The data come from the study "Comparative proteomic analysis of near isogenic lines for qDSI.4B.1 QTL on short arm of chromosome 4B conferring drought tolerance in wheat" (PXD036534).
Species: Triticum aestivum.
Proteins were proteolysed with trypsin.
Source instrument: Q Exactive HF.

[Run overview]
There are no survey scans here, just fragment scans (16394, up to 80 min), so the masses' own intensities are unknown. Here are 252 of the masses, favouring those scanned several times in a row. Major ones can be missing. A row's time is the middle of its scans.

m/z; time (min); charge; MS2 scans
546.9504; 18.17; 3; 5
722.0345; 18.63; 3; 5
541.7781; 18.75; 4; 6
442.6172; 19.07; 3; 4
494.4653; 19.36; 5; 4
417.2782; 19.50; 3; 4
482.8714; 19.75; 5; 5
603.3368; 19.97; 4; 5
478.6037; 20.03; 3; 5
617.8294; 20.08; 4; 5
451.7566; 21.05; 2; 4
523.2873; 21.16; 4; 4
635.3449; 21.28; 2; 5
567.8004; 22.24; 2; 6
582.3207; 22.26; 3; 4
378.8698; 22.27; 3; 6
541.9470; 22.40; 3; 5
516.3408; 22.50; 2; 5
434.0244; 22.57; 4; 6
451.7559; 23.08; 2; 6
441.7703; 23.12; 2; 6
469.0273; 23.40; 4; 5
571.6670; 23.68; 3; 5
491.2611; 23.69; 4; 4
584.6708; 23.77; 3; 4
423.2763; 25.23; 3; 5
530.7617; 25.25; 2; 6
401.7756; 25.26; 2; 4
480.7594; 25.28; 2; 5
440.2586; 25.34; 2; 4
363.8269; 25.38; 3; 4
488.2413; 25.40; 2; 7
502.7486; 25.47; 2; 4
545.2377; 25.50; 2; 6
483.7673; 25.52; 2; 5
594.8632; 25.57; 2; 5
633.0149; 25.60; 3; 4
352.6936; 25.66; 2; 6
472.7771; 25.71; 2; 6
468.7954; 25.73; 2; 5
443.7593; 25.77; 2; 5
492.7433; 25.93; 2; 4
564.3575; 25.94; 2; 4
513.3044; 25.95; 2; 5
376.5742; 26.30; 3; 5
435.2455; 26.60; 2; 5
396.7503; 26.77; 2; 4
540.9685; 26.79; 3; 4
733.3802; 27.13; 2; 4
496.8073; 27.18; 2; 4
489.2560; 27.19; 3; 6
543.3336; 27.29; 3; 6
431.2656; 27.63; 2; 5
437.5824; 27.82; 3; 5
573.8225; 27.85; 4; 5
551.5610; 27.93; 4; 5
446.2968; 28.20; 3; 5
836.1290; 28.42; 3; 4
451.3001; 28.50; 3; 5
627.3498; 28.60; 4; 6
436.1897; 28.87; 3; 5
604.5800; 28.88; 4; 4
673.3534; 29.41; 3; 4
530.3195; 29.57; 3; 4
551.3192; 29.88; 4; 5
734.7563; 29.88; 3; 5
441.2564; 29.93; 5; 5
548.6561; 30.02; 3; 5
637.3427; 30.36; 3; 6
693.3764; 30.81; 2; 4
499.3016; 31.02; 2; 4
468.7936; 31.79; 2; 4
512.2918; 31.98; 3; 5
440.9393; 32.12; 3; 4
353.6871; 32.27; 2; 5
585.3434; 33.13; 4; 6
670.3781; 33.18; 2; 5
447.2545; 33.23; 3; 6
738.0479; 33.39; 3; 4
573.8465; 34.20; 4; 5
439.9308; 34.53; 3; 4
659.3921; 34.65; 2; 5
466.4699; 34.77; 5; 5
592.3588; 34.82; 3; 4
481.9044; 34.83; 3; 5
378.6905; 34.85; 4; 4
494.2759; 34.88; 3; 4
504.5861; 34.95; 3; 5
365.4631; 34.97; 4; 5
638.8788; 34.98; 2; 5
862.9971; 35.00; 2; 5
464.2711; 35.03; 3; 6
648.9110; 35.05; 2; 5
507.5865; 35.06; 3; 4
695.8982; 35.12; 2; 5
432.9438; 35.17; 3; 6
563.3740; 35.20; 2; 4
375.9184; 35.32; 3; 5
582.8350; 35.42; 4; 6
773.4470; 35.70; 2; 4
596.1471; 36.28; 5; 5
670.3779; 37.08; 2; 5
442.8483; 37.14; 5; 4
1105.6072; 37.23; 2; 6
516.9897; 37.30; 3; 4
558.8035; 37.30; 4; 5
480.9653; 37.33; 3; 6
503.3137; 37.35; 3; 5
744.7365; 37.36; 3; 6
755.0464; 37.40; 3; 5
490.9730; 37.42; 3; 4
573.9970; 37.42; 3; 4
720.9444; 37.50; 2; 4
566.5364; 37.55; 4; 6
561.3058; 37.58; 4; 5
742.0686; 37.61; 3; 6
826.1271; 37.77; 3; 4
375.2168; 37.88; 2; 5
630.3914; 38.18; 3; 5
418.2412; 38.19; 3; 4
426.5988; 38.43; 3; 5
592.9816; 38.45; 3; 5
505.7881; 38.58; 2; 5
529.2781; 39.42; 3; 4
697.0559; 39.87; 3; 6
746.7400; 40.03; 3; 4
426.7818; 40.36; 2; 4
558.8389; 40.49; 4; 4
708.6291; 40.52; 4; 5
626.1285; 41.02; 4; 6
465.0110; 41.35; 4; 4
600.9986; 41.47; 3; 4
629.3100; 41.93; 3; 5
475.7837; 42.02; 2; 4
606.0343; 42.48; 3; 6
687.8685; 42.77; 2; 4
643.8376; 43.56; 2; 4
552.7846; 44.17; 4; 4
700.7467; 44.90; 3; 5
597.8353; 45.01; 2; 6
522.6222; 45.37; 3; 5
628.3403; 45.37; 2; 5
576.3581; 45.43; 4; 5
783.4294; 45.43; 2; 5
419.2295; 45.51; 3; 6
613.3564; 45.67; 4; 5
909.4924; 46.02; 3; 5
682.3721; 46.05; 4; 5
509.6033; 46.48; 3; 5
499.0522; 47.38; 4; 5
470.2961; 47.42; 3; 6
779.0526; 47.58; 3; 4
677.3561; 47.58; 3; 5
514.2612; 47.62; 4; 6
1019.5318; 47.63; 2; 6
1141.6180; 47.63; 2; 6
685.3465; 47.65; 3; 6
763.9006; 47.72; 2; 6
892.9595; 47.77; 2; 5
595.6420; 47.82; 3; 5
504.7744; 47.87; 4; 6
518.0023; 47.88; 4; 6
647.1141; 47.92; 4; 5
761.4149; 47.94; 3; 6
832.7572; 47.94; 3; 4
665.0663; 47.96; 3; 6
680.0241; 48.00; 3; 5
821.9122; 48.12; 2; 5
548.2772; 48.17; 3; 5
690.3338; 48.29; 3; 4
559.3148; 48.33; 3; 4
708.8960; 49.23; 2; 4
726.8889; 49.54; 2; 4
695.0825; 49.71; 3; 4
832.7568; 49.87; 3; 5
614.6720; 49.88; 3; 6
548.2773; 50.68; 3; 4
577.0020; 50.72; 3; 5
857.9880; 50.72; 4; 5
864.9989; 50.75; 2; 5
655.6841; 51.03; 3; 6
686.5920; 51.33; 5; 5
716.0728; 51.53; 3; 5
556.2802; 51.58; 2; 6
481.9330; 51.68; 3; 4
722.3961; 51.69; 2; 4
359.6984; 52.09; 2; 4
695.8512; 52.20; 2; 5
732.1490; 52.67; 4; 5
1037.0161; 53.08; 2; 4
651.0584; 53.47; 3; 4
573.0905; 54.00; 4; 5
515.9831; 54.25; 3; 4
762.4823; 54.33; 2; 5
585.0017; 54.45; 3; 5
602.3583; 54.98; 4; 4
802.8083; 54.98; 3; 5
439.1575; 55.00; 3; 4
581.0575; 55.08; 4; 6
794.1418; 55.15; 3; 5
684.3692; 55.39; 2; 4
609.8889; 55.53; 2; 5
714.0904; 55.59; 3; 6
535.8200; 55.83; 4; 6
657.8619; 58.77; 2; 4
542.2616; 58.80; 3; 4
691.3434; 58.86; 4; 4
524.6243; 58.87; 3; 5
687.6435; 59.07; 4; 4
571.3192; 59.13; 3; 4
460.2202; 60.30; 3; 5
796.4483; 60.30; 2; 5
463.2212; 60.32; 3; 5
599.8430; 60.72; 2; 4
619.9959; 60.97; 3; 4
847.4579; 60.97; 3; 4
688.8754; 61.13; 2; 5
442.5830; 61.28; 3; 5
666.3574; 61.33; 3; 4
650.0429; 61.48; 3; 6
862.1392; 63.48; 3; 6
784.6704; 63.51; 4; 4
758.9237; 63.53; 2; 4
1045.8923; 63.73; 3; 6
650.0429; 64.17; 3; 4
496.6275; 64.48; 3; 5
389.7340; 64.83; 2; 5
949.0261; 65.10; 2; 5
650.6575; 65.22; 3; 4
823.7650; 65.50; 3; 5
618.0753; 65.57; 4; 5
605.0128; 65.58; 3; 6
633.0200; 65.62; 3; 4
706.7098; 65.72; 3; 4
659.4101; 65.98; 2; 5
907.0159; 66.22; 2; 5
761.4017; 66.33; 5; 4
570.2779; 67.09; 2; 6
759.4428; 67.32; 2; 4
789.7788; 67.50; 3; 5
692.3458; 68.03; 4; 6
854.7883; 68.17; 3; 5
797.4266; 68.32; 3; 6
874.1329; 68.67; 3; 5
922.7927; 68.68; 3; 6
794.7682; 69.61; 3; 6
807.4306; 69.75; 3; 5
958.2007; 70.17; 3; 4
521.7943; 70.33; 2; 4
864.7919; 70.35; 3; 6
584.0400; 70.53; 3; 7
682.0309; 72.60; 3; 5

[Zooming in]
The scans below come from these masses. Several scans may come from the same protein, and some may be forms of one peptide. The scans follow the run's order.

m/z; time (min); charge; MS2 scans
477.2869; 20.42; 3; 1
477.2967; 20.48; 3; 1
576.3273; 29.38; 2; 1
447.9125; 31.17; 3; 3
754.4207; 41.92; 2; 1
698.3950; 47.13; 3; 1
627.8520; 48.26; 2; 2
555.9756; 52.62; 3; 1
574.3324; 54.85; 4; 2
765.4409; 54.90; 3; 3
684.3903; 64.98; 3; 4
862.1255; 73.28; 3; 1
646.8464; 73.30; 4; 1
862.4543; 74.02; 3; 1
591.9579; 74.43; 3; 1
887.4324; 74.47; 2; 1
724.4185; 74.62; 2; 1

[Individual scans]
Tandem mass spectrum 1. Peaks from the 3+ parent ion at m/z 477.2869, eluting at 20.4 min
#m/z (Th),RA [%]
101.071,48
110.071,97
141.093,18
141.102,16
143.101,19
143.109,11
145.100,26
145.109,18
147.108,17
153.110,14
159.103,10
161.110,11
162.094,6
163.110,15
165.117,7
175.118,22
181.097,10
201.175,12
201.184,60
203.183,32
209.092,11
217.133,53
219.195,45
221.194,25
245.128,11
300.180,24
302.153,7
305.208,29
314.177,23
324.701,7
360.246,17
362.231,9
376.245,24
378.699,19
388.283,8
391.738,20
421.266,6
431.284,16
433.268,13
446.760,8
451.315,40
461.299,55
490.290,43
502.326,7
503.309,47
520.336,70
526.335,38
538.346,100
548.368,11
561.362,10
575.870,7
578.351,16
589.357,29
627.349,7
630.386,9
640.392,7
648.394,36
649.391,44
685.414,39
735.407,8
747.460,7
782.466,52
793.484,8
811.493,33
First choice: SK(+304.21)QPFSK(+304.21)
ID confidence: 0.90
Other possibilities: none close
Source protein: Small ribosomal subunit protein bS18c (rps18, Q95H55)
Ion assignments: 451.315 is y1 +K(+304.21), 538.346 is y2 +S, 685.414 is y3 +F, 782.466 is y4 +P, 391.738 is y4++, 520.336 is b2 +SK(+304.21), 648.394 is b3 +Q, 324.701 is b3++, 446.760 is b5++ +PF, 502.326 is b2-H2O, 503.309 is b2-NH3, 630.386 is b3-H2O, 101.071 is Q immonium, 305.208 is intact tag

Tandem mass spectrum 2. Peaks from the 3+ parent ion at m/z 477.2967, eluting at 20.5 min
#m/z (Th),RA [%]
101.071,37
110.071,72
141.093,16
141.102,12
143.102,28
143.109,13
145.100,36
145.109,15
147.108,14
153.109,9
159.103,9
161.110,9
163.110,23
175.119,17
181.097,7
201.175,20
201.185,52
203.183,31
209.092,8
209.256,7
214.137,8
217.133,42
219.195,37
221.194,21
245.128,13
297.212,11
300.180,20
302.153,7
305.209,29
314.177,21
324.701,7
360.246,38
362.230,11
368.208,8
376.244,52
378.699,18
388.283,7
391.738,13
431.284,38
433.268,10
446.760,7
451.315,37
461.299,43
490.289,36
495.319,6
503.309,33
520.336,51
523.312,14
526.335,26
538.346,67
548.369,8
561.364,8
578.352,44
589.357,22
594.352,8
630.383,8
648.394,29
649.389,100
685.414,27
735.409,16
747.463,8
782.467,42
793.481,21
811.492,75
Same precursor as scan 1 and at about the same time. The peaks in common include scan 1's b3, b3++, b5++, y1, y2, y3, y4 and y4++.
First choice: SK(+304.21)QPFSK(+304.21)
ID confidence: 0.90
Other possibilities: none close
Source protein: Small ribosomal subunit protein bS18c (rps18, Q95H55)
Ion assignments: 451.315 is y1 +K(+304.21), 538.346 is y2 +S, 685.414 is y3 +F, 782.467 is y4 +P, 391.738 is y4++, 520.336 is b2 +SK(+304.21), 648.394 is b3 +Q, 324.701 is b3++, 446.760 is b5++ +PF, 503.309 is b2-NH3, 630.383 is b3-H2O, 101.071 is Q immonium, 305.209 is intact tag

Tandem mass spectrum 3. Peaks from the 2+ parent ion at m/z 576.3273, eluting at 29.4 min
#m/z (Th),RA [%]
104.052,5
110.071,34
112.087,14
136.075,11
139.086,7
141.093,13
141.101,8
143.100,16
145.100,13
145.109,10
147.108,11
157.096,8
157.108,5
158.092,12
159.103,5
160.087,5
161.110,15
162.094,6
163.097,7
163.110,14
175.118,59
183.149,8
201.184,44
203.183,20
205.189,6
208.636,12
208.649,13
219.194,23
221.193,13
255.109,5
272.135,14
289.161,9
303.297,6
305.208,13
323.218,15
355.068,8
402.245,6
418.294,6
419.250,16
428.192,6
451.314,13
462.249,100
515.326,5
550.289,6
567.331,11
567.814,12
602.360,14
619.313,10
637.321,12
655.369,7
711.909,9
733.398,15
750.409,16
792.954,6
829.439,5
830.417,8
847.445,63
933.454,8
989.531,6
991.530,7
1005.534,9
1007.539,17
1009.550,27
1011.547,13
First choice: (+304.21)-NMSLINR
ID confidence: 0.90
Other possibilities: (+304.21)-NMSLLNR (0.05)
Source protein: Small ribosomal subunit protein bS18c (rps18, Q95H55)
Ion assignments, assuming the first: 175.118 is y1 +R, 289.161 is y2 +N, 402.245 is y3 +I, 515.326 is y4 +L, 602.360 is y5 +S, 733.398 is y6 +M, 419.250 is b1 +(+304.21)-N, 550.289 is b2 +M, 637.321 is b3 +S, 750.409 is b4 +L, 157.108 is y1-H2O, 158.092 is y1-NH3, 272.135 is y2-NH3, 619.313 is b3-H2O, 567.814 is parent-NH3++, 104.052 is M immonium, 112.087 is R-NH3 immonium

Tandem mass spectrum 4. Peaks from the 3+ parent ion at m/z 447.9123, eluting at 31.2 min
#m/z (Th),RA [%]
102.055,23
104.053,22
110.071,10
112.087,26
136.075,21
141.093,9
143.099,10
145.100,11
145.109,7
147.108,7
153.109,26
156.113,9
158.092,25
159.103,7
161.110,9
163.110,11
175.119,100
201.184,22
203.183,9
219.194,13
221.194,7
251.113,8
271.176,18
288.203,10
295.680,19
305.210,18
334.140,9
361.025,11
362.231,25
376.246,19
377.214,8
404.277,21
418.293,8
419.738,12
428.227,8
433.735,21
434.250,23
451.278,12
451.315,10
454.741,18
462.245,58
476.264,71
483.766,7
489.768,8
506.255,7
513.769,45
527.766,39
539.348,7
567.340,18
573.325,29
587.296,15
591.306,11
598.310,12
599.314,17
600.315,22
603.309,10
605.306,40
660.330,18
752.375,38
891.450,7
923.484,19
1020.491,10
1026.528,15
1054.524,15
First choice: (+304.21)-ERFEGMIR
ID confidence: 0.99
Other possibilities: none close
Source protein: Oxygen-dependent coproporphyrinogen-III oxidase, chloroplastic (CAMPLR22A2D_LOCUS4271, A0A9R1JI63)
Ion assignments: 175.119 is y1 +R, 288.203 is y2 +I, 476.264 is y4 +GM, 605.306 is y5 +E, 752.375 is y6 +F, 454.741 is y7++ +R, 434.250 is b1 +(+304.21)-E, 295.680 is b2++ +R, 433.735 is b4++ +FE, 923.484 is b5 +G, 462.245 is b5++, 1054.524 is b6 +M, 527.766 is b6++, 158.092 is y1-NH3, 271.176 is y2-NH3, 587.296 is y5-H2O, 891.450 is y7-NH3, 573.325 is b2-NH3, 1026.528 is a6, 334.140 is internal FEG, 102.055 is E immonium, 104.053 is M immonium, 112.087 is R-NH3 immonium, 305.210 is intact tag

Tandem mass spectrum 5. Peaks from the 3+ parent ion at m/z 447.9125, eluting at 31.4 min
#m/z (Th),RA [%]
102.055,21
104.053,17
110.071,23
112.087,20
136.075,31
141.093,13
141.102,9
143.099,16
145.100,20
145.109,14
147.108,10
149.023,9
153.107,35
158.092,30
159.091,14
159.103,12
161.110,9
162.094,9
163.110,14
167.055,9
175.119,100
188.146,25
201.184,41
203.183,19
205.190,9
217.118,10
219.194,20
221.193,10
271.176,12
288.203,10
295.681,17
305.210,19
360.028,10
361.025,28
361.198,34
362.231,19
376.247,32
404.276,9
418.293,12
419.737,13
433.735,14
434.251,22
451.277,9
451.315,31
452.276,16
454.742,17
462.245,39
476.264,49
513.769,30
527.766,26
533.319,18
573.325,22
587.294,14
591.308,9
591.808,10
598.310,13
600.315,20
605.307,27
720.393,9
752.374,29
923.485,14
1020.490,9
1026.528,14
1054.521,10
The same precursor as scan 4 and at about the same time. Recurring here: scan 4's b6, b6++, y1, y2, y4, y5, y6 and y7++.
First choice: (+304.21)-ERFEGMIR
ID confidence: 0.99
Other possibilities: none close
Source protein: Oxygen-dependent coproporphyrinogen-III oxidase, chloroplastic (CAMPLR22A2D_LOCUS4271, A0A9R1JI63)
Ion assignments: 175.119 is y1 +R, 288.203 is y2 +I, 476.264 is y4 +GM, 605.307 is y5 +E, 752.374 is y6 +F, 454.742 is y7++ +R, 434.251 is b1 +(+304.21)-E, 295.681 is b2++ +R, 433.735 is b4++ +FE, 923.485 is b5 +G, 462.245 is b5++, 1054.521 is b6 +M, 527.766 is b6++, 158.092 is y1-NH3, 271.176 is y2-NH3, 587.294 is y5-H2O, 573.325 is b2-NH3, 720.393 is b3-NH3, 1026.528 is a6, 102.055 is E immonium, 104.053 is M immonium, 112.087 is R-NH3 immonium, 305.210 is intact tag

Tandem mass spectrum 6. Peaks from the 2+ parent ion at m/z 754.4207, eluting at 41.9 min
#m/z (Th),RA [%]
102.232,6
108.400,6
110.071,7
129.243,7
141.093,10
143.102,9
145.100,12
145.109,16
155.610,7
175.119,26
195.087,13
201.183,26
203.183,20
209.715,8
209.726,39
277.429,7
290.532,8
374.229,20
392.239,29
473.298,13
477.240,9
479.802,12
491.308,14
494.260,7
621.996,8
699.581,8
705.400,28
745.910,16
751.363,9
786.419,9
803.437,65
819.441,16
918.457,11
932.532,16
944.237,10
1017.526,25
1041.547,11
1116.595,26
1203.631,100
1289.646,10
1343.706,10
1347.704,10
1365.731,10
First choice: (+304.21)-SVVDNLVSNTR
ID confidence: 0.99
Other possibilities: none close
Source protein: PspA/IM30 family protein (LOC123062956, A0A3B6EQ14)
Ion assignments: 175.119 is y1 +R, 477.240 is y4 +SNT, 803.437 is y7 +NLV, 918.457 is y8 +D, 1017.526 is y9 +V, 1116.595 is y10 +V, 392.239 is b1 +(+304.21)-S, 491.308 is b2 +V, 705.400 is b4 +VD, 819.441 is b5 +N, 932.532 is b6 +L, 786.419 is y7-NH3, 473.298 is b2-H2O, 745.910 is parent-NH3++

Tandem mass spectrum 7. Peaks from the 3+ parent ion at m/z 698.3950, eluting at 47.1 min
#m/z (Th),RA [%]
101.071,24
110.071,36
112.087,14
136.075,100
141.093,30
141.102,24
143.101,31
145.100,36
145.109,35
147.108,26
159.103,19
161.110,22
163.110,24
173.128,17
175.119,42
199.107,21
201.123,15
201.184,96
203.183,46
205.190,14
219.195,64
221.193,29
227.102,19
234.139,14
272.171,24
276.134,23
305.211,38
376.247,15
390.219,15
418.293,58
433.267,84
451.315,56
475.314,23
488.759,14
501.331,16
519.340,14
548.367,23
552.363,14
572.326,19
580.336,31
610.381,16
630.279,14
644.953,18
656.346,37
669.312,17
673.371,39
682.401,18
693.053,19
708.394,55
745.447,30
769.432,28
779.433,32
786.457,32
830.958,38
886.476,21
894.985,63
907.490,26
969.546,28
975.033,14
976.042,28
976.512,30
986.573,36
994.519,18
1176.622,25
First choice: (+304.21)-QFQAQSISIITGSRPR
ID confidence: 0.99
Other possibilities: none close
Source protein: Small ribosomal subunit protein bS18c (rps18, Q95H55)
Ion assignments: 175.119 is y1 +R, 272.171 is y2 +P, 572.326 is y5 +GSR, 673.371 is y6 +T, 786.457 is y7 +I, 986.573 is y9 +SI, 830.958 is y15++, 433.267 is b1 +(+304.21)-Q, 580.336 is b2 +F, 708.394 is b3 +Q, 779.433 is b4 +A, 907.490 is b5 +Q, 994.519 is b6 +S, 656.346 is y6-NH3, 769.432 is y7-NH3, 969.546 is y9-NH3, 976.512 is b6-H2O, 1176.622 is b8-H2O, 101.071 is Q immonium, 112.087 is R-NH3 immonium, 305.211 is intact tag

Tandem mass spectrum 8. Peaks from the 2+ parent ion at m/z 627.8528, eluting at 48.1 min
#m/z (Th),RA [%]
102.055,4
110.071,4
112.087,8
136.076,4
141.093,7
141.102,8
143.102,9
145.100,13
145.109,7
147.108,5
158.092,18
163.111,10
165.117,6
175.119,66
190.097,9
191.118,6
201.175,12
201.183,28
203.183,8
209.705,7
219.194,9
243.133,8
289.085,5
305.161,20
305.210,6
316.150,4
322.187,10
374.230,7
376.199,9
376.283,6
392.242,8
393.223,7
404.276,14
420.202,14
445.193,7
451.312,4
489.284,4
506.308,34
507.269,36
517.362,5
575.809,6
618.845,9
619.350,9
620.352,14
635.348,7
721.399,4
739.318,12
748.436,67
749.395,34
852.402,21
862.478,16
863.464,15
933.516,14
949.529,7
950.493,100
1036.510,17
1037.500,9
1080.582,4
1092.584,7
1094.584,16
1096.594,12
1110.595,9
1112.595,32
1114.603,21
First choice: (+304.21)-SDLELAFR
ID confidence: 0.99
Other possibilities: none close
Source protein: Peroxidase (CFC21_021764, A0A9R1J7N3)
Ion assignments: 175.119 is y1 +R, 322.187 is y2 +F, 393.223 is y3 +A, 506.308 is y4 +L, 635.348 is y5 +E, 748.436 is y6 +L, 863.464 is y7 +D, 392.242 is b1 +(+304.21)-S, 507.269 is b2 +D, 620.352 is b3 +L, 749.395 is b4 +E, 862.478 is b5 +L, 933.516 is b6 +A, 1080.582 is b7 +F, 158.092 is y1-NH3, 305.161 is y2-NH3, 376.199 is y3-NH3, 489.284 is y4-NH3, 721.399 is a4, 618.845 is parent-H2O++, 243.133 is internal LE, 102.055 is E immonium, 112.087 is R-NH3 immonium, 305.210 is intact tag, 619.350 is parent-H2O++ 13C

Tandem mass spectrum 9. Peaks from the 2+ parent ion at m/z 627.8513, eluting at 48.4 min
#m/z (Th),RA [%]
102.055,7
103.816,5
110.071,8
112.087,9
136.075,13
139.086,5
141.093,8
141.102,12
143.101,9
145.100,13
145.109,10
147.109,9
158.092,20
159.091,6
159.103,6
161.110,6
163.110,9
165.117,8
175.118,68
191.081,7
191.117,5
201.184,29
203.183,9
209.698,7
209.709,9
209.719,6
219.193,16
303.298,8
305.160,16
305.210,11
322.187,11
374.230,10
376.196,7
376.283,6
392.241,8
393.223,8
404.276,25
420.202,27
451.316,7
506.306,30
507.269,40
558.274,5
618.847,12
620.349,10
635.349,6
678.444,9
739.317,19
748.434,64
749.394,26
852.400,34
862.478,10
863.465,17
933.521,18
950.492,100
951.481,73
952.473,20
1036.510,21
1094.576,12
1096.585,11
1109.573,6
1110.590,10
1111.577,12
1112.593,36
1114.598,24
The same precursor as scan 8 and at about the same time. Shared peaks include that scan's b6, y1, y2, y3, y4, y5, y6 and y7.
First choice: (+304.21)-SDLELAFR
ID confidence: 0.99
Other possibilities: none close
Source protein: Peroxidase (CFC21_021764, A0A9R1J7N3)
Ion assignments: 175.118 is y1 +R, 322.187 is y2 +F, 393.223 is y3 +A, 506.306 is y4 +L, 635.349 is y5 +E, 748.434 is y6 +L, 863.465 is y7 +D, 392.241 is b1 +(+304.21)-S, 507.269 is b2 +D, 620.349 is b3 +L, 749.394 is b4 +E, 862.478 is b5 +L, 933.521 is b6 +A, 158.092 is y1-NH3, 305.160 is y2-NH3, 376.196 is y3-NH3, 618.847 is parent-H2O++, 102.055 is E immonium, 112.087 is R-NH3 immonium, 305.210 is intact tag

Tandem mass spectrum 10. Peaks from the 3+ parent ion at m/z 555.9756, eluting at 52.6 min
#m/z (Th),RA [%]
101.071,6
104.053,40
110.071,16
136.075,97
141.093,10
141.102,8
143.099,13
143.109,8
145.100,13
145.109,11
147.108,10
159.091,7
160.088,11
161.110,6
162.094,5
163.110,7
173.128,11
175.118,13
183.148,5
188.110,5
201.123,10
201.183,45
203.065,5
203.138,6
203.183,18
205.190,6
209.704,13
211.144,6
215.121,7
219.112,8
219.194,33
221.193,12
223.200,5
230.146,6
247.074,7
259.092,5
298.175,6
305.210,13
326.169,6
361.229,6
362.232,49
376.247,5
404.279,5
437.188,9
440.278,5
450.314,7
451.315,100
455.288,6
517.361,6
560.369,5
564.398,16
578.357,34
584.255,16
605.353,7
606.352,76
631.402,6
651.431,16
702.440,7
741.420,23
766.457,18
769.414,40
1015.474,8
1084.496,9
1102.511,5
First choice: (+304.21)-GPFYMDSLK(+304.21)
ID confidence: 0.99
Other possibilities: none close
Source protein: ATP-dependent Clp protease proteolytic subunit (CFC21_052198, A0A9R1GA31)
Ion assignments: 451.315 is y1 +K(+304.21), 564.398 is y2 +L, 651.431 is y3 +S, 766.457 is y4 +D, 362.232 is b1 +(+304.21)-G, 606.352 is b3 +PF, 769.414 is b4 +Y, 1015.474 is b6 +MD, 1102.511 is b7 +S, 1084.496 is b7-H2O, 578.357 is a3, 741.420 is a4, 173.128 is internal SL-CO, 201.123 is internal SL, 203.065 is internal DS, 247.074 is internal MD, 104.053 is M immonium, 136.075 is Y immonium, 305.210 is intact tag

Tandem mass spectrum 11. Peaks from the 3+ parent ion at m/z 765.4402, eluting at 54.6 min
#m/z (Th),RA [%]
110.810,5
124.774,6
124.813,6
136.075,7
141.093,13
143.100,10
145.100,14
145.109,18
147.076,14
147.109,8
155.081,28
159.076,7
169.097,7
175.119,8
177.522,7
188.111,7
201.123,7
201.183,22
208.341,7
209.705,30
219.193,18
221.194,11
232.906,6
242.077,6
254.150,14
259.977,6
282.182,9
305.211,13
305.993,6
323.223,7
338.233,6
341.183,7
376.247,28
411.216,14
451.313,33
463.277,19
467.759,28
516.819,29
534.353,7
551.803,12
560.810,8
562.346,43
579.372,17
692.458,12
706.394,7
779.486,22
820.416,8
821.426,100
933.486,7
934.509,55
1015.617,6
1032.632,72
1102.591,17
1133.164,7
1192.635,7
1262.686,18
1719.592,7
First choice: (+304.21)-ASVGSDIVSAAPGVSLQK(+304.21)
ID confidence: 0.99
Other possibilities: none close
Source protein: Glutaredoxin-dependent peroxiredoxin (CFC21_041050, A0A9R1FIU1)
Ion assignments: 451.313 is y1 +K(+304.21), 579.372 is y2 +Q, 692.458 is y3 +L, 779.486 is y4 +S, 1032.632 is y7 +PGV, 516.819 is y7++, 376.247 is b1 +(+304.21)-A, 463.277 is b2 +S, 562.346 is b3 +V, 706.394 is b5 +GS, 821.426 is b6 +D, 934.509 is b7 +I, 1262.686 is b11, 1102.591 is b9-H2O, 534.353 is a3, 155.081 is internal PG, 159.076 is internal SA, 169.097 is internal AP, 201.123 is internal SL, 254.150 is internal PGV, 305.211 is intact tag

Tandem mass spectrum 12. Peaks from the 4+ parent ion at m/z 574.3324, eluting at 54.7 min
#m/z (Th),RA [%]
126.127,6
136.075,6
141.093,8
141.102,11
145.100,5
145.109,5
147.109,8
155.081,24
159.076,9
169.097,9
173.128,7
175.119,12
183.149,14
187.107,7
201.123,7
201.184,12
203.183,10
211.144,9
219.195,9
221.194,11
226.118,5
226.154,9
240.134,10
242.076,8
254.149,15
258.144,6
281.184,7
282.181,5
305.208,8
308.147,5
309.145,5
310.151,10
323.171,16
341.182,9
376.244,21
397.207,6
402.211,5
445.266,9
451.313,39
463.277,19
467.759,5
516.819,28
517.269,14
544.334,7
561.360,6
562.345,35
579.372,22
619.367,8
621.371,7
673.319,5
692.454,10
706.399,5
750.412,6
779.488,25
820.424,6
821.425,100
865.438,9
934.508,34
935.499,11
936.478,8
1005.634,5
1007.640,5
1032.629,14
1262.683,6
The same neutral mass as scan 11, in a different charge state and at about the same time. Shared peaks include scan 11's b7, b11, y1, y2, y3, y4, y7 and y7++.
First choice: (+304.21)-ASVGSDIVSAAPGVSLQK(+304.21)
ID confidence: 0.99
Other possibilities: none close
Source protein: Glutaredoxin-dependent peroxiredoxin (CFC21_041050, A0A9R1FIU1)
Ion assignments: 451.313 is y1 +K(+304.21), 579.372 is y2 +Q, 692.454 is y3 +L, 779.488 is y4 +S, 1032.629 is y7 +PGV, 516.819 is y7++, 376.244 is b1 +(+304.21)-A, 463.277 is b2 +S, 562.345 is b3 +V, 619.367 is b4 +G, 706.399 is b5 +S, 821.425 is b6 +D, 934.508 is b7 +I, 1262.683 is b11, 561.360 is y2-H2O, 445.266 is b2-H2O, 544.334 is b3-H2O, 141.102 is internal AP-CO, 155.081 is internal PG, 159.076 is internal SA, 169.097 is internal AP, 173.128 is internal SL-CO, 187.107 is internal SV, 201.123 is internal SL, 226.118 is internal APG, 240.134 is internal AAP, 254.149 is internal PGV, 258.144 is internal VSA, 341.182 is internal PGVS, 305.208 is intact tag

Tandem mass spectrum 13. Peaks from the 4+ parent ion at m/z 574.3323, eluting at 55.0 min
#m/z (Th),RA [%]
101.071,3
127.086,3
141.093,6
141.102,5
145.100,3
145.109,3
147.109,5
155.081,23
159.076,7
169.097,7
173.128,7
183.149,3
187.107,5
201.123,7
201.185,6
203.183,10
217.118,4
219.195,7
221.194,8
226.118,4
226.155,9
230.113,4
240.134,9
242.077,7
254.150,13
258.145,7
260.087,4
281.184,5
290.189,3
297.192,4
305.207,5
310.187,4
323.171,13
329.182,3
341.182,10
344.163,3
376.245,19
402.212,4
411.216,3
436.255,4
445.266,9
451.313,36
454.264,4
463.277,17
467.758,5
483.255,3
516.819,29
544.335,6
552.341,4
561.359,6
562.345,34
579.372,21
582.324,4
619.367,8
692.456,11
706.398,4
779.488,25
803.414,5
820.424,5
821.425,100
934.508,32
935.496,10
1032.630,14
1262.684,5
Same precursor as scan 12 and at about the same time. Shared peaks include scan 12's b7, b11, y1, y2, y3, y4, y7 and y7++.
First choice: (+304.21)-ASVGSDIVSAAPGVSLQK(+304.21)
ID confidence: 0.99
Other possibilities: none close
Source protein: Glutaredoxin-dependent peroxiredoxin (CFC21_041050, A0A9R1FIU1)
Ion assignments: 451.313 is y1 +K(+304.21), 579.372 is y2 +Q, 290.189 is y2++, 692.456 is y3 +L, 779.488 is y4 +S, 1032.630 is y7 +PGV, 516.819 is y7++, 552.341 is y8++ +A, 376.245 is b1 +(+304.21)-A, 463.277 is b2 +S, 562.345 is b3 +V, 619.367 is b4 +G, 706.398 is b5 +S, 821.425 is b6 +D, 934.508 is b7 +I, 1262.684 is b11, 561.359 is y2-H2O, 445.266 is b2-H2O, 544.335 is b3-H2O, 803.414 is b6-H2O, 127.086 is internal PG-CO, 141.102 is internal AP-CO, 155.081 is internal PG, 159.076 is internal SA, 169.097 is internal AP, 173.128 is internal SL-CO, 187.107 is internal SV, 201.123 is internal SL, 226.118 is internal APG, 230.113 is internal SAA, 240.134 is internal AAP, 242.077 is internal GSD-H2O, 254.150 is internal PGV, 258.145 is internal VSA, 260.087 is internal GSD, 329.182 is internal SLQ, 341.182 is internal PGVS, 454.264 is internal PGVSL, 582.324 is internal PGVSLQ, 101.071 is Q immonium

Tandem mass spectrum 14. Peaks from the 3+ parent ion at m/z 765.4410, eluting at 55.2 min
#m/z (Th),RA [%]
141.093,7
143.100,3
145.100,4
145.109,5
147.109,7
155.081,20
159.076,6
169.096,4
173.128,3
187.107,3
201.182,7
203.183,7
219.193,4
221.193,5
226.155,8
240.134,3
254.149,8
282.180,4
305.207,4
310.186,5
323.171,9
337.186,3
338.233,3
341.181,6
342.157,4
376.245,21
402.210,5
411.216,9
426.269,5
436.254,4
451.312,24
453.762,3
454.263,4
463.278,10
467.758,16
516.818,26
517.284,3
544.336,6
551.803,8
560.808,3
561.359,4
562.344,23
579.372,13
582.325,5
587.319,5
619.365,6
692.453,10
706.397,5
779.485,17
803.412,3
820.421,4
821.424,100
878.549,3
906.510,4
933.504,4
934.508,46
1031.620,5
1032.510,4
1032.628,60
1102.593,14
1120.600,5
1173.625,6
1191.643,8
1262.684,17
The same neutral mass as scan 12, at another charge and at about the same time. Recurring here: that scan's b7, b11, y1, y2, y3, y4, y7 and y7++.
First choice: (+304.21)-ASVGSDIVSAAPGVSLQK(+304.21)
ID confidence: 0.99
Other possibilities: none close
Source protein: Glutaredoxin-dependent peroxiredoxin (CFC21_041050, A0A9R1FIU1)
Ion assignments: 451.312 is y1 +K(+304.21), 579.372 is y2 +Q, 692.453 is y3 +L, 779.485 is y4 +S, 878.549 is y5 +V, 1032.628 is y7 +PG, 516.818 is y7++, 376.245 is b1 +(+304.21)-A, 463.278 is b2 +S, 562.344 is b3 +V, 619.365 is b4 +G, 706.397 is b5 +S, 821.424 is b6 +D, 934.508 is b7 +I, 1120.600 is b9 +VS, 1191.643 is b10 +A, 1262.684 is b11 +A, 561.359 is y2-H2O, 544.336 is b3-H2O, 803.412 is b6-H2O, 1102.593 is b9-H2O, 1173.625 is b10-H2O, 906.510 is a7, 155.081 is internal PG, 159.076 is internal SA, 169.096 is internal AP, 187.107 is internal SV, 240.134 is internal AAP, 254.149 is internal PGV, 341.181 is internal PGVS, 454.263 is internal PGVSL, 305.207 is intact tag

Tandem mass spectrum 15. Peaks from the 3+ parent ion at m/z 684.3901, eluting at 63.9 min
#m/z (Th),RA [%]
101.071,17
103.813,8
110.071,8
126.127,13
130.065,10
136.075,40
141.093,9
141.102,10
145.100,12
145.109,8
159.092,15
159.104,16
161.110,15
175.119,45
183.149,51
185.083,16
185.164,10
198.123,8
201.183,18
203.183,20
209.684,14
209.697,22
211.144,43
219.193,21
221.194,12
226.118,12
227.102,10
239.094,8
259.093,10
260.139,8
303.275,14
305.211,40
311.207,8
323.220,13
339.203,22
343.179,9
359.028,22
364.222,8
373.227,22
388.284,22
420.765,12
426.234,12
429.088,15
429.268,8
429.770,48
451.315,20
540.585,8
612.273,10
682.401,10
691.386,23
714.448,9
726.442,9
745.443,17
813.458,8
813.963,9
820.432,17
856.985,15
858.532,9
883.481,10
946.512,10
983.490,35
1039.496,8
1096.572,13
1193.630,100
First choice: no peptide assigned

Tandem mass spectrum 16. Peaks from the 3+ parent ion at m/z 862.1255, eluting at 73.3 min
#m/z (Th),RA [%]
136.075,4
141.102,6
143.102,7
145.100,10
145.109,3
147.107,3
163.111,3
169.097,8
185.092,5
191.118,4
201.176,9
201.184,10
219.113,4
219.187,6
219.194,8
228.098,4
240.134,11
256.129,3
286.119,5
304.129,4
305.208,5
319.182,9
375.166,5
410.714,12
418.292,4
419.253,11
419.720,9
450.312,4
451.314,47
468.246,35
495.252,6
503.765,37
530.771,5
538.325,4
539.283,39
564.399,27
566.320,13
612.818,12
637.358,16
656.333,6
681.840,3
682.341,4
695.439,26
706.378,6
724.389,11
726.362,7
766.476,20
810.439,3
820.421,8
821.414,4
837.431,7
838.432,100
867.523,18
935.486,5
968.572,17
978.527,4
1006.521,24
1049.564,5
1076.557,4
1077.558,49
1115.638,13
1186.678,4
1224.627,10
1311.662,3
First choice: (+304.21)-NFASNPAAFSSAFTTAMIK(+304.21)
ID confidence: 0.99
Other possibilities: none close
Source protein: Peroxidase (CFC21_021764, A0A9R1J7N3)
Ion assignments: 451.314 is y1 +K(+304.21), 564.399 is y2 +I, 695.439 is y3 +M, 766.476 is y4 +A, 867.523 is y5 +T, 968.572 is y6 +T, 1115.638 is y7 +F, 1186.678 is y8 +A, 419.253 is b1 +(+304.21)-N, 566.320 is b2 +F, 637.358 is b3 +A, 724.389 is b4 +S, 838.432 is b5 +N, 935.486 is b6 +P, 1006.521 is b7 +A, 1077.558 is b8 +A, 1224.627 is b9 +F, 1311.662 is b10 +S, 706.378 is b4-H2O, 820.421 is b5-H2O, 538.325 is a2, 810.439 is a5, 978.527 is a7, 1049.564 is a8, 141.102 is internal PA-CO, 169.097 is internal PA, 191.118 is internal FA-CO, 219.113 is internal FA, 240.134 is internal PAA, 286.119 is internal TAM-H2O, 304.129 is internal TAM, 305.208 is intact tag

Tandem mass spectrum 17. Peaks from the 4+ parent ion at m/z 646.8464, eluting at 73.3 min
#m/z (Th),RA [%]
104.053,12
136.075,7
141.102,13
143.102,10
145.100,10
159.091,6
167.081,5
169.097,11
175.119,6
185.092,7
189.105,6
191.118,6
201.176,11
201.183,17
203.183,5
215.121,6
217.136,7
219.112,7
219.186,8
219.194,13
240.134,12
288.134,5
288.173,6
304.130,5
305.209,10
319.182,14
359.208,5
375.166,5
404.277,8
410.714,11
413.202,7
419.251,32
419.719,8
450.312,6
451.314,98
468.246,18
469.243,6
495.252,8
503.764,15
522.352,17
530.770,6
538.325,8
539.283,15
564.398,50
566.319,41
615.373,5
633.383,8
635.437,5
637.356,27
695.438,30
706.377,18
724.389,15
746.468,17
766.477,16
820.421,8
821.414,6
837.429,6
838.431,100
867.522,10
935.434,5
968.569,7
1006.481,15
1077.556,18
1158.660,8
The same neutral mass as scan 16, in a different charge state and at about the same time. Shared peaks include that scan's b5, b8, y1, y2, y3, y4, y5 and y6.
First choice: (+304.21)-NFASNPAAFSSAFTTAMIK(+304.21)
ID confidence: 0.99
Other possibilities: none close
Source protein: Peroxidase (CFC21_021764, A0A9R1J7N3)
Ion assignments: 451.314 is y1 +K(+304.21), 564.398 is y2 +I, 695.438 is y3 +M, 766.477 is y4 +A, 867.522 is y5 +T, 968.569 is y6 +T, 419.251 is b1 +(+304.21)-N, 566.319 is b2 +F, 637.356 is b3 +A, 724.389 is b4 +S, 838.431 is b5 +N, 1077.556 is b8 +PAA, 706.377 is b4-H2O, 820.421 is b5-H2O, 538.325 is a2, 141.102 is internal PA-CO, 169.097 is internal PA, 191.118 is internal FA-CO, 219.112 is internal FA, 240.134 is internal PAA, 304.130 is internal TAM, 104.053 is M immonium, 305.209 is intact tag
Further peaks fit a co-eluting peptide: (+304.21)-VQTLPLSDFLAK(+304.21) (3+), giving 522.352 is y2, 633.383 is b3, 635.437 is y3, 746.468 is b4, 1158.660 is b8

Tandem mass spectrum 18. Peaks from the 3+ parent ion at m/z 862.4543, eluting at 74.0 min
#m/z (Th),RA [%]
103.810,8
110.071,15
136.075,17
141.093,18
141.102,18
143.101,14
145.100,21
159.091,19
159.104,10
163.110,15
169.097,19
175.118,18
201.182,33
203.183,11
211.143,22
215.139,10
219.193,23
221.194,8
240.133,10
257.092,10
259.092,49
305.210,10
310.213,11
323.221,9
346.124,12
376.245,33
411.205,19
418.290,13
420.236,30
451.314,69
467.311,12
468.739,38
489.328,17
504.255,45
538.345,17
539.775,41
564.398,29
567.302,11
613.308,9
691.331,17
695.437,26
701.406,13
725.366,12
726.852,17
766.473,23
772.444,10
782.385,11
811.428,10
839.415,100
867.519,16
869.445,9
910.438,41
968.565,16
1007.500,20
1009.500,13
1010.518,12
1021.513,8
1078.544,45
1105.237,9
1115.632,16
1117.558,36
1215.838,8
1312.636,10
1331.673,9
Compared with scan 17, this peptide measures about 0.98 Da heavier. Recurring here: scan 17's y1, y2, y3, y4, y5 and y6. Moved by the same mass: scan 17's b1 to 420.236, b2 to 567.302, b4 to 725.366, b5 to 839.415, b8 to 1078.544.
First choice: (+304.21)-N(+0.98)FASNPAAFSSAFTTAMIK(+304.21)
ID confidence: 0.99
Other possibilities: none close
Source protein: Peroxidase (CFC21_021764, A0A9R1J7N3)
Ion assignments: 451.314 is y1 +K(+304.21), 564.398 is y2 +I, 695.437 is y3 +M, 766.473 is y4 +A, 867.519 is y5 +T, 968.565 is y6 +T, 1115.632 is y7 +F, 420.236 is b1 +(+304.21)-N(+0.98), 567.302 is b2 +F, 725.366 is b4 +AS, 839.415 is b5 +N, 1007.500 is b7 +PA, 1078.544 is b8 +A, 1312.636 is b10 +FS, 240.133 is internal PAA, 305.210 is intact tag

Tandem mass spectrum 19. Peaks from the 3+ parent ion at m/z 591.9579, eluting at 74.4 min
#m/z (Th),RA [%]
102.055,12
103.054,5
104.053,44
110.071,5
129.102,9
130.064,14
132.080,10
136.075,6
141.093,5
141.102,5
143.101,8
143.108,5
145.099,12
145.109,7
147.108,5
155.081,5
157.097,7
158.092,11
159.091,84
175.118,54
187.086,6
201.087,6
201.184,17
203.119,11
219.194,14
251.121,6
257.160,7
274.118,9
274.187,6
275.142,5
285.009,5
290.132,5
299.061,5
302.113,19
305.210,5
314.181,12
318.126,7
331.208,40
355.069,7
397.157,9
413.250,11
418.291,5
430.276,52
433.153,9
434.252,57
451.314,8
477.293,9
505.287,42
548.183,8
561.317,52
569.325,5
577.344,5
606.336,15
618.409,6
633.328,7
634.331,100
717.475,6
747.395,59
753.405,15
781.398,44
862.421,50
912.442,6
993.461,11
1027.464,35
First choice: (+304.21)-EAEFMDWMVGVR
ID confidence: 0.99
Other possibilities: none close
Source protein: Peptidase M20 dimerisation domain-containing protein (LOC543167, A0A3B6GT16)
Ion assignments: 175.118 is y1 +R, 274.187 is y2 +V, 331.208 is y3 +G, 430.276 is y4 +V, 561.317 is y5 +M, 747.395 is y6 +W, 862.421 is y7 +D, 993.461 is y8 +M, 434.252 is b1 +(+304.21)-E, 505.287 is b2 +A, 634.331 is b3 +E, 781.398 is b4 +F, 912.442 is b5 +M, 1027.464 is b6 +D, 158.092 is y1-NH3, 257.160 is y2-NH3, 314.181 is y3-NH3, 413.250 is y4-NH3, 477.293 is a2, 606.336 is a3, 753.405 is a4, 129.102 is internal VG-CO, 157.097 is internal VG, 201.087 is internal AE, 274.118 is internal DW-CO, 290.132 is internal WM-CO, 302.113 is internal DW, 318.126 is internal WM, 433.153 is internal MDW, 102.055 is E immonium, 104.053 is M immonium, 159.091 is W immonium, 305.210 is intact tag

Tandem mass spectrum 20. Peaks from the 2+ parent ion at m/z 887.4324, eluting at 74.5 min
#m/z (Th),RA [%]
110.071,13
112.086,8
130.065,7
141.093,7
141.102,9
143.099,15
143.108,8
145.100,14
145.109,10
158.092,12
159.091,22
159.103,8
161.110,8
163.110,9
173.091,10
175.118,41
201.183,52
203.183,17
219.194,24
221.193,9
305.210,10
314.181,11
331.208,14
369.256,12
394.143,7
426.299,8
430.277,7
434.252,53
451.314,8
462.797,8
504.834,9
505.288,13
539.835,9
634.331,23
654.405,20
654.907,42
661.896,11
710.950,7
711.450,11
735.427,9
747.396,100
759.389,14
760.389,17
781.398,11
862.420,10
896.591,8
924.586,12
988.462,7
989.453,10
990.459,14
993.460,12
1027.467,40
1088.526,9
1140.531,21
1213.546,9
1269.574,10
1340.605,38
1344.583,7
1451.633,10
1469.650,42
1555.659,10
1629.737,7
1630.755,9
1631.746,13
The same neutral mass as scan 19, at another charge and at about the same time. The peaks in common include scan 19's b4, b6, y1, y3, y4, y6, y7 and y8.
First choice: (+304.21)-EAEFMDWMVGVR
ID confidence: 0.99
Other possibilities: none close
Source protein: Peptidase M20 dimerisation domain-containing protein (LOC543167, A0A3B6GT16)
Ion assignments: 175.118 is y1 +R, 331.208 is y3 +GV, 430.277 is y4 +V, 747.396 is y6 +WM, 862.420 is y7 +D, 993.460 is y8 +M, 1140.531 is y9 +F, 1269.574 is y10 +E, 1340.605 is y11 +A, 434.252 is b1 +(+304.21)-E, 505.288 is b2 +A, 634.331 is b3 +E, 781.398 is b4 +F, 1027.467 is b6 +MD, 1213.546 is b7 +W, 1344.583 is b8 +M, 158.092 is y1-NH3, 314.181 is y3-NH3, 394.143 is internal FMD, 112.086 is R-NH3 immonium, 159.091 is W immonium, 305.210 is intact tag

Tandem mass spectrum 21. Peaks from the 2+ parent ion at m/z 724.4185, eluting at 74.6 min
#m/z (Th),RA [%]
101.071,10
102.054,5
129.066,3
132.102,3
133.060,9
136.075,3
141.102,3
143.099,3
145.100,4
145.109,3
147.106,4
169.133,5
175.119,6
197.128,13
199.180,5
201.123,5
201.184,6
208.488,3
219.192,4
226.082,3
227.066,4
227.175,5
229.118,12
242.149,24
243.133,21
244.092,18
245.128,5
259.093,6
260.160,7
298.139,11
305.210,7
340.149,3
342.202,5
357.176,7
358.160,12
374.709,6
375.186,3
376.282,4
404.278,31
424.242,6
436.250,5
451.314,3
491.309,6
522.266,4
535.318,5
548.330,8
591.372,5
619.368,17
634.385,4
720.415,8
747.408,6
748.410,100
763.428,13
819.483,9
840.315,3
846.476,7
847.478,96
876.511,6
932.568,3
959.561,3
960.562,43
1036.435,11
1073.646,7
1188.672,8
First choice: (+304.21)-VSGAEVILDQI
ID confidence: 0.99
Other possibilities: none close
Source protein: Glutaredoxin-dependent peroxiredoxin (CFC21_041050, A0A9R1FIU1)
Ion assignments: 132.102 is y1 +I, 260.160 is y2 +Q, 375.186 is y3 +D, 404.278 is b1 +(+304.21)-V, 491.309 is b2 +S, 548.330 is b3 +G, 619.368 is b4 +A, 748.410 is b5 +E, 847.478 is b6 +V, 960.562 is b7 +I, 1073.646 is b8 +L, 1188.672 is b9 +D, 242.149 is y2-H2O, 243.133 is y2-NH3, 357.176 is y3-H2O, 358.160 is y3-NH3, 376.282 is a1, 591.372 is a4, 720.415 is a5, 819.483 is a6, 932.568 is a7, 129.066 is internal GA, 199.180 is internal IL-CO, 201.123 is internal EV-CO, 227.175 is internal IL, 229.118 is internal EV, 244.092 is internal DQ, 342.202 is internal EVI, 101.071 is Q immonium, 102.054 is E immonium, 305.210 is intact tag

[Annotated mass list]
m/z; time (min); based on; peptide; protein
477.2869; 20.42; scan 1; SK(+304.21)QPFSK(+304.21); rps18
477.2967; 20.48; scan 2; SK(+304.21)QPFSK(+304.21); rps18
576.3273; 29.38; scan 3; (+304.21)-NMSLINR; rps18
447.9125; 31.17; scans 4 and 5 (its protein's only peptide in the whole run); (+304.21)-ERFEGMIR; Oxygen-dependent coproporphyrinogen-III oxidase, chloroplastic (A0A9R1JI63) (rests on one peptide)
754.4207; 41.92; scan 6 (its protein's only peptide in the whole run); (+304.21)-SVVDNLVSNTR; PspA/IM30 family protein (A0A3B6EQ14) (rests on one peptide)
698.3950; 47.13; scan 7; (+304.21)-QFQAQSISIITGSRPR; rps18
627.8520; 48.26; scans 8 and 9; (+304.21)-SDLELAFR; Peroxidase (A0A9R1J7N3)
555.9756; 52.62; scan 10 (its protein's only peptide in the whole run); (+304.21)-GPFYMDSLK(+304.21); ATP-dependent Clp protease proteolytic subunit (A0A9R1GA31) (rests on one peptide)
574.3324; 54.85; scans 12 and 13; (+304.21)-ASVGSDIVSAAPGVSLQK(+304.21); Glutaredoxin-dependent peroxiredoxin (A0A9R1FIU1)
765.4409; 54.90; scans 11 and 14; (+304.21)-ASVGSDIVSAAPGVSLQK(+304.21); Glutaredoxin-dependent peroxiredoxin (A0A9R1FIU1)
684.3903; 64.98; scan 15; unassigned; -
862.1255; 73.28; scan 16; (+304.21)-NFASNPAAFSSAFTTAMIK(+304.21); Peroxidase (A0A9R1J7N3)
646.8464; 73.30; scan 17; (+304.21)-NFASNPAAFSSAFTTAMIK(+304.21); Peroxidase (A0A9R1J7N3)
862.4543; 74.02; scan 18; (+304.21)-N(+0.98)FASNPAAFSSAFTTAMIK(+304.21); Peroxidase (A0A9R1J7N3)
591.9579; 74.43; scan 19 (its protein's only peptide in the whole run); (+304.21)-EAEFMDWMVGVR; Peptidase M20 dimerisation domain-containing protein (A0A3B6GT16) (rests on one peptide)
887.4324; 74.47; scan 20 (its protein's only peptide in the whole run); (+304.21)-EAEFMDWMVGVR; Peptidase M20 dimerisation domain-containing protein (A0A3B6GT16) (rests on one peptide)
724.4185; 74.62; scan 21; (+304.21)-VSGAEVILDQI; Glutaredoxin-dependent peroxiredoxin (A0A9R1FIU1)

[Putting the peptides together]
- Scans 1, 2, 3 and 7: 3 peptides of Small ribosomal subunit protein bS18c (rps18, Q95H55). These scans cover residues 11-17, 66-72 and 119-134 of its 170 residues.
- Scans 8, 9, 16, 17 and 18: 2 peptides of Peroxidase (CFC21_021764, A0A9R1J7N3). These scans cover residues 190-197 and 298-316 of its 339 residues.
- Scans 11, 12, 13, 14 and 21: 2 peptides of Glutaredoxin-dependent peroxiredoxin (CFC21_041050, A0A9R1FIU1). These scans cover residues 25-42 and 183-193 of its 193 residues.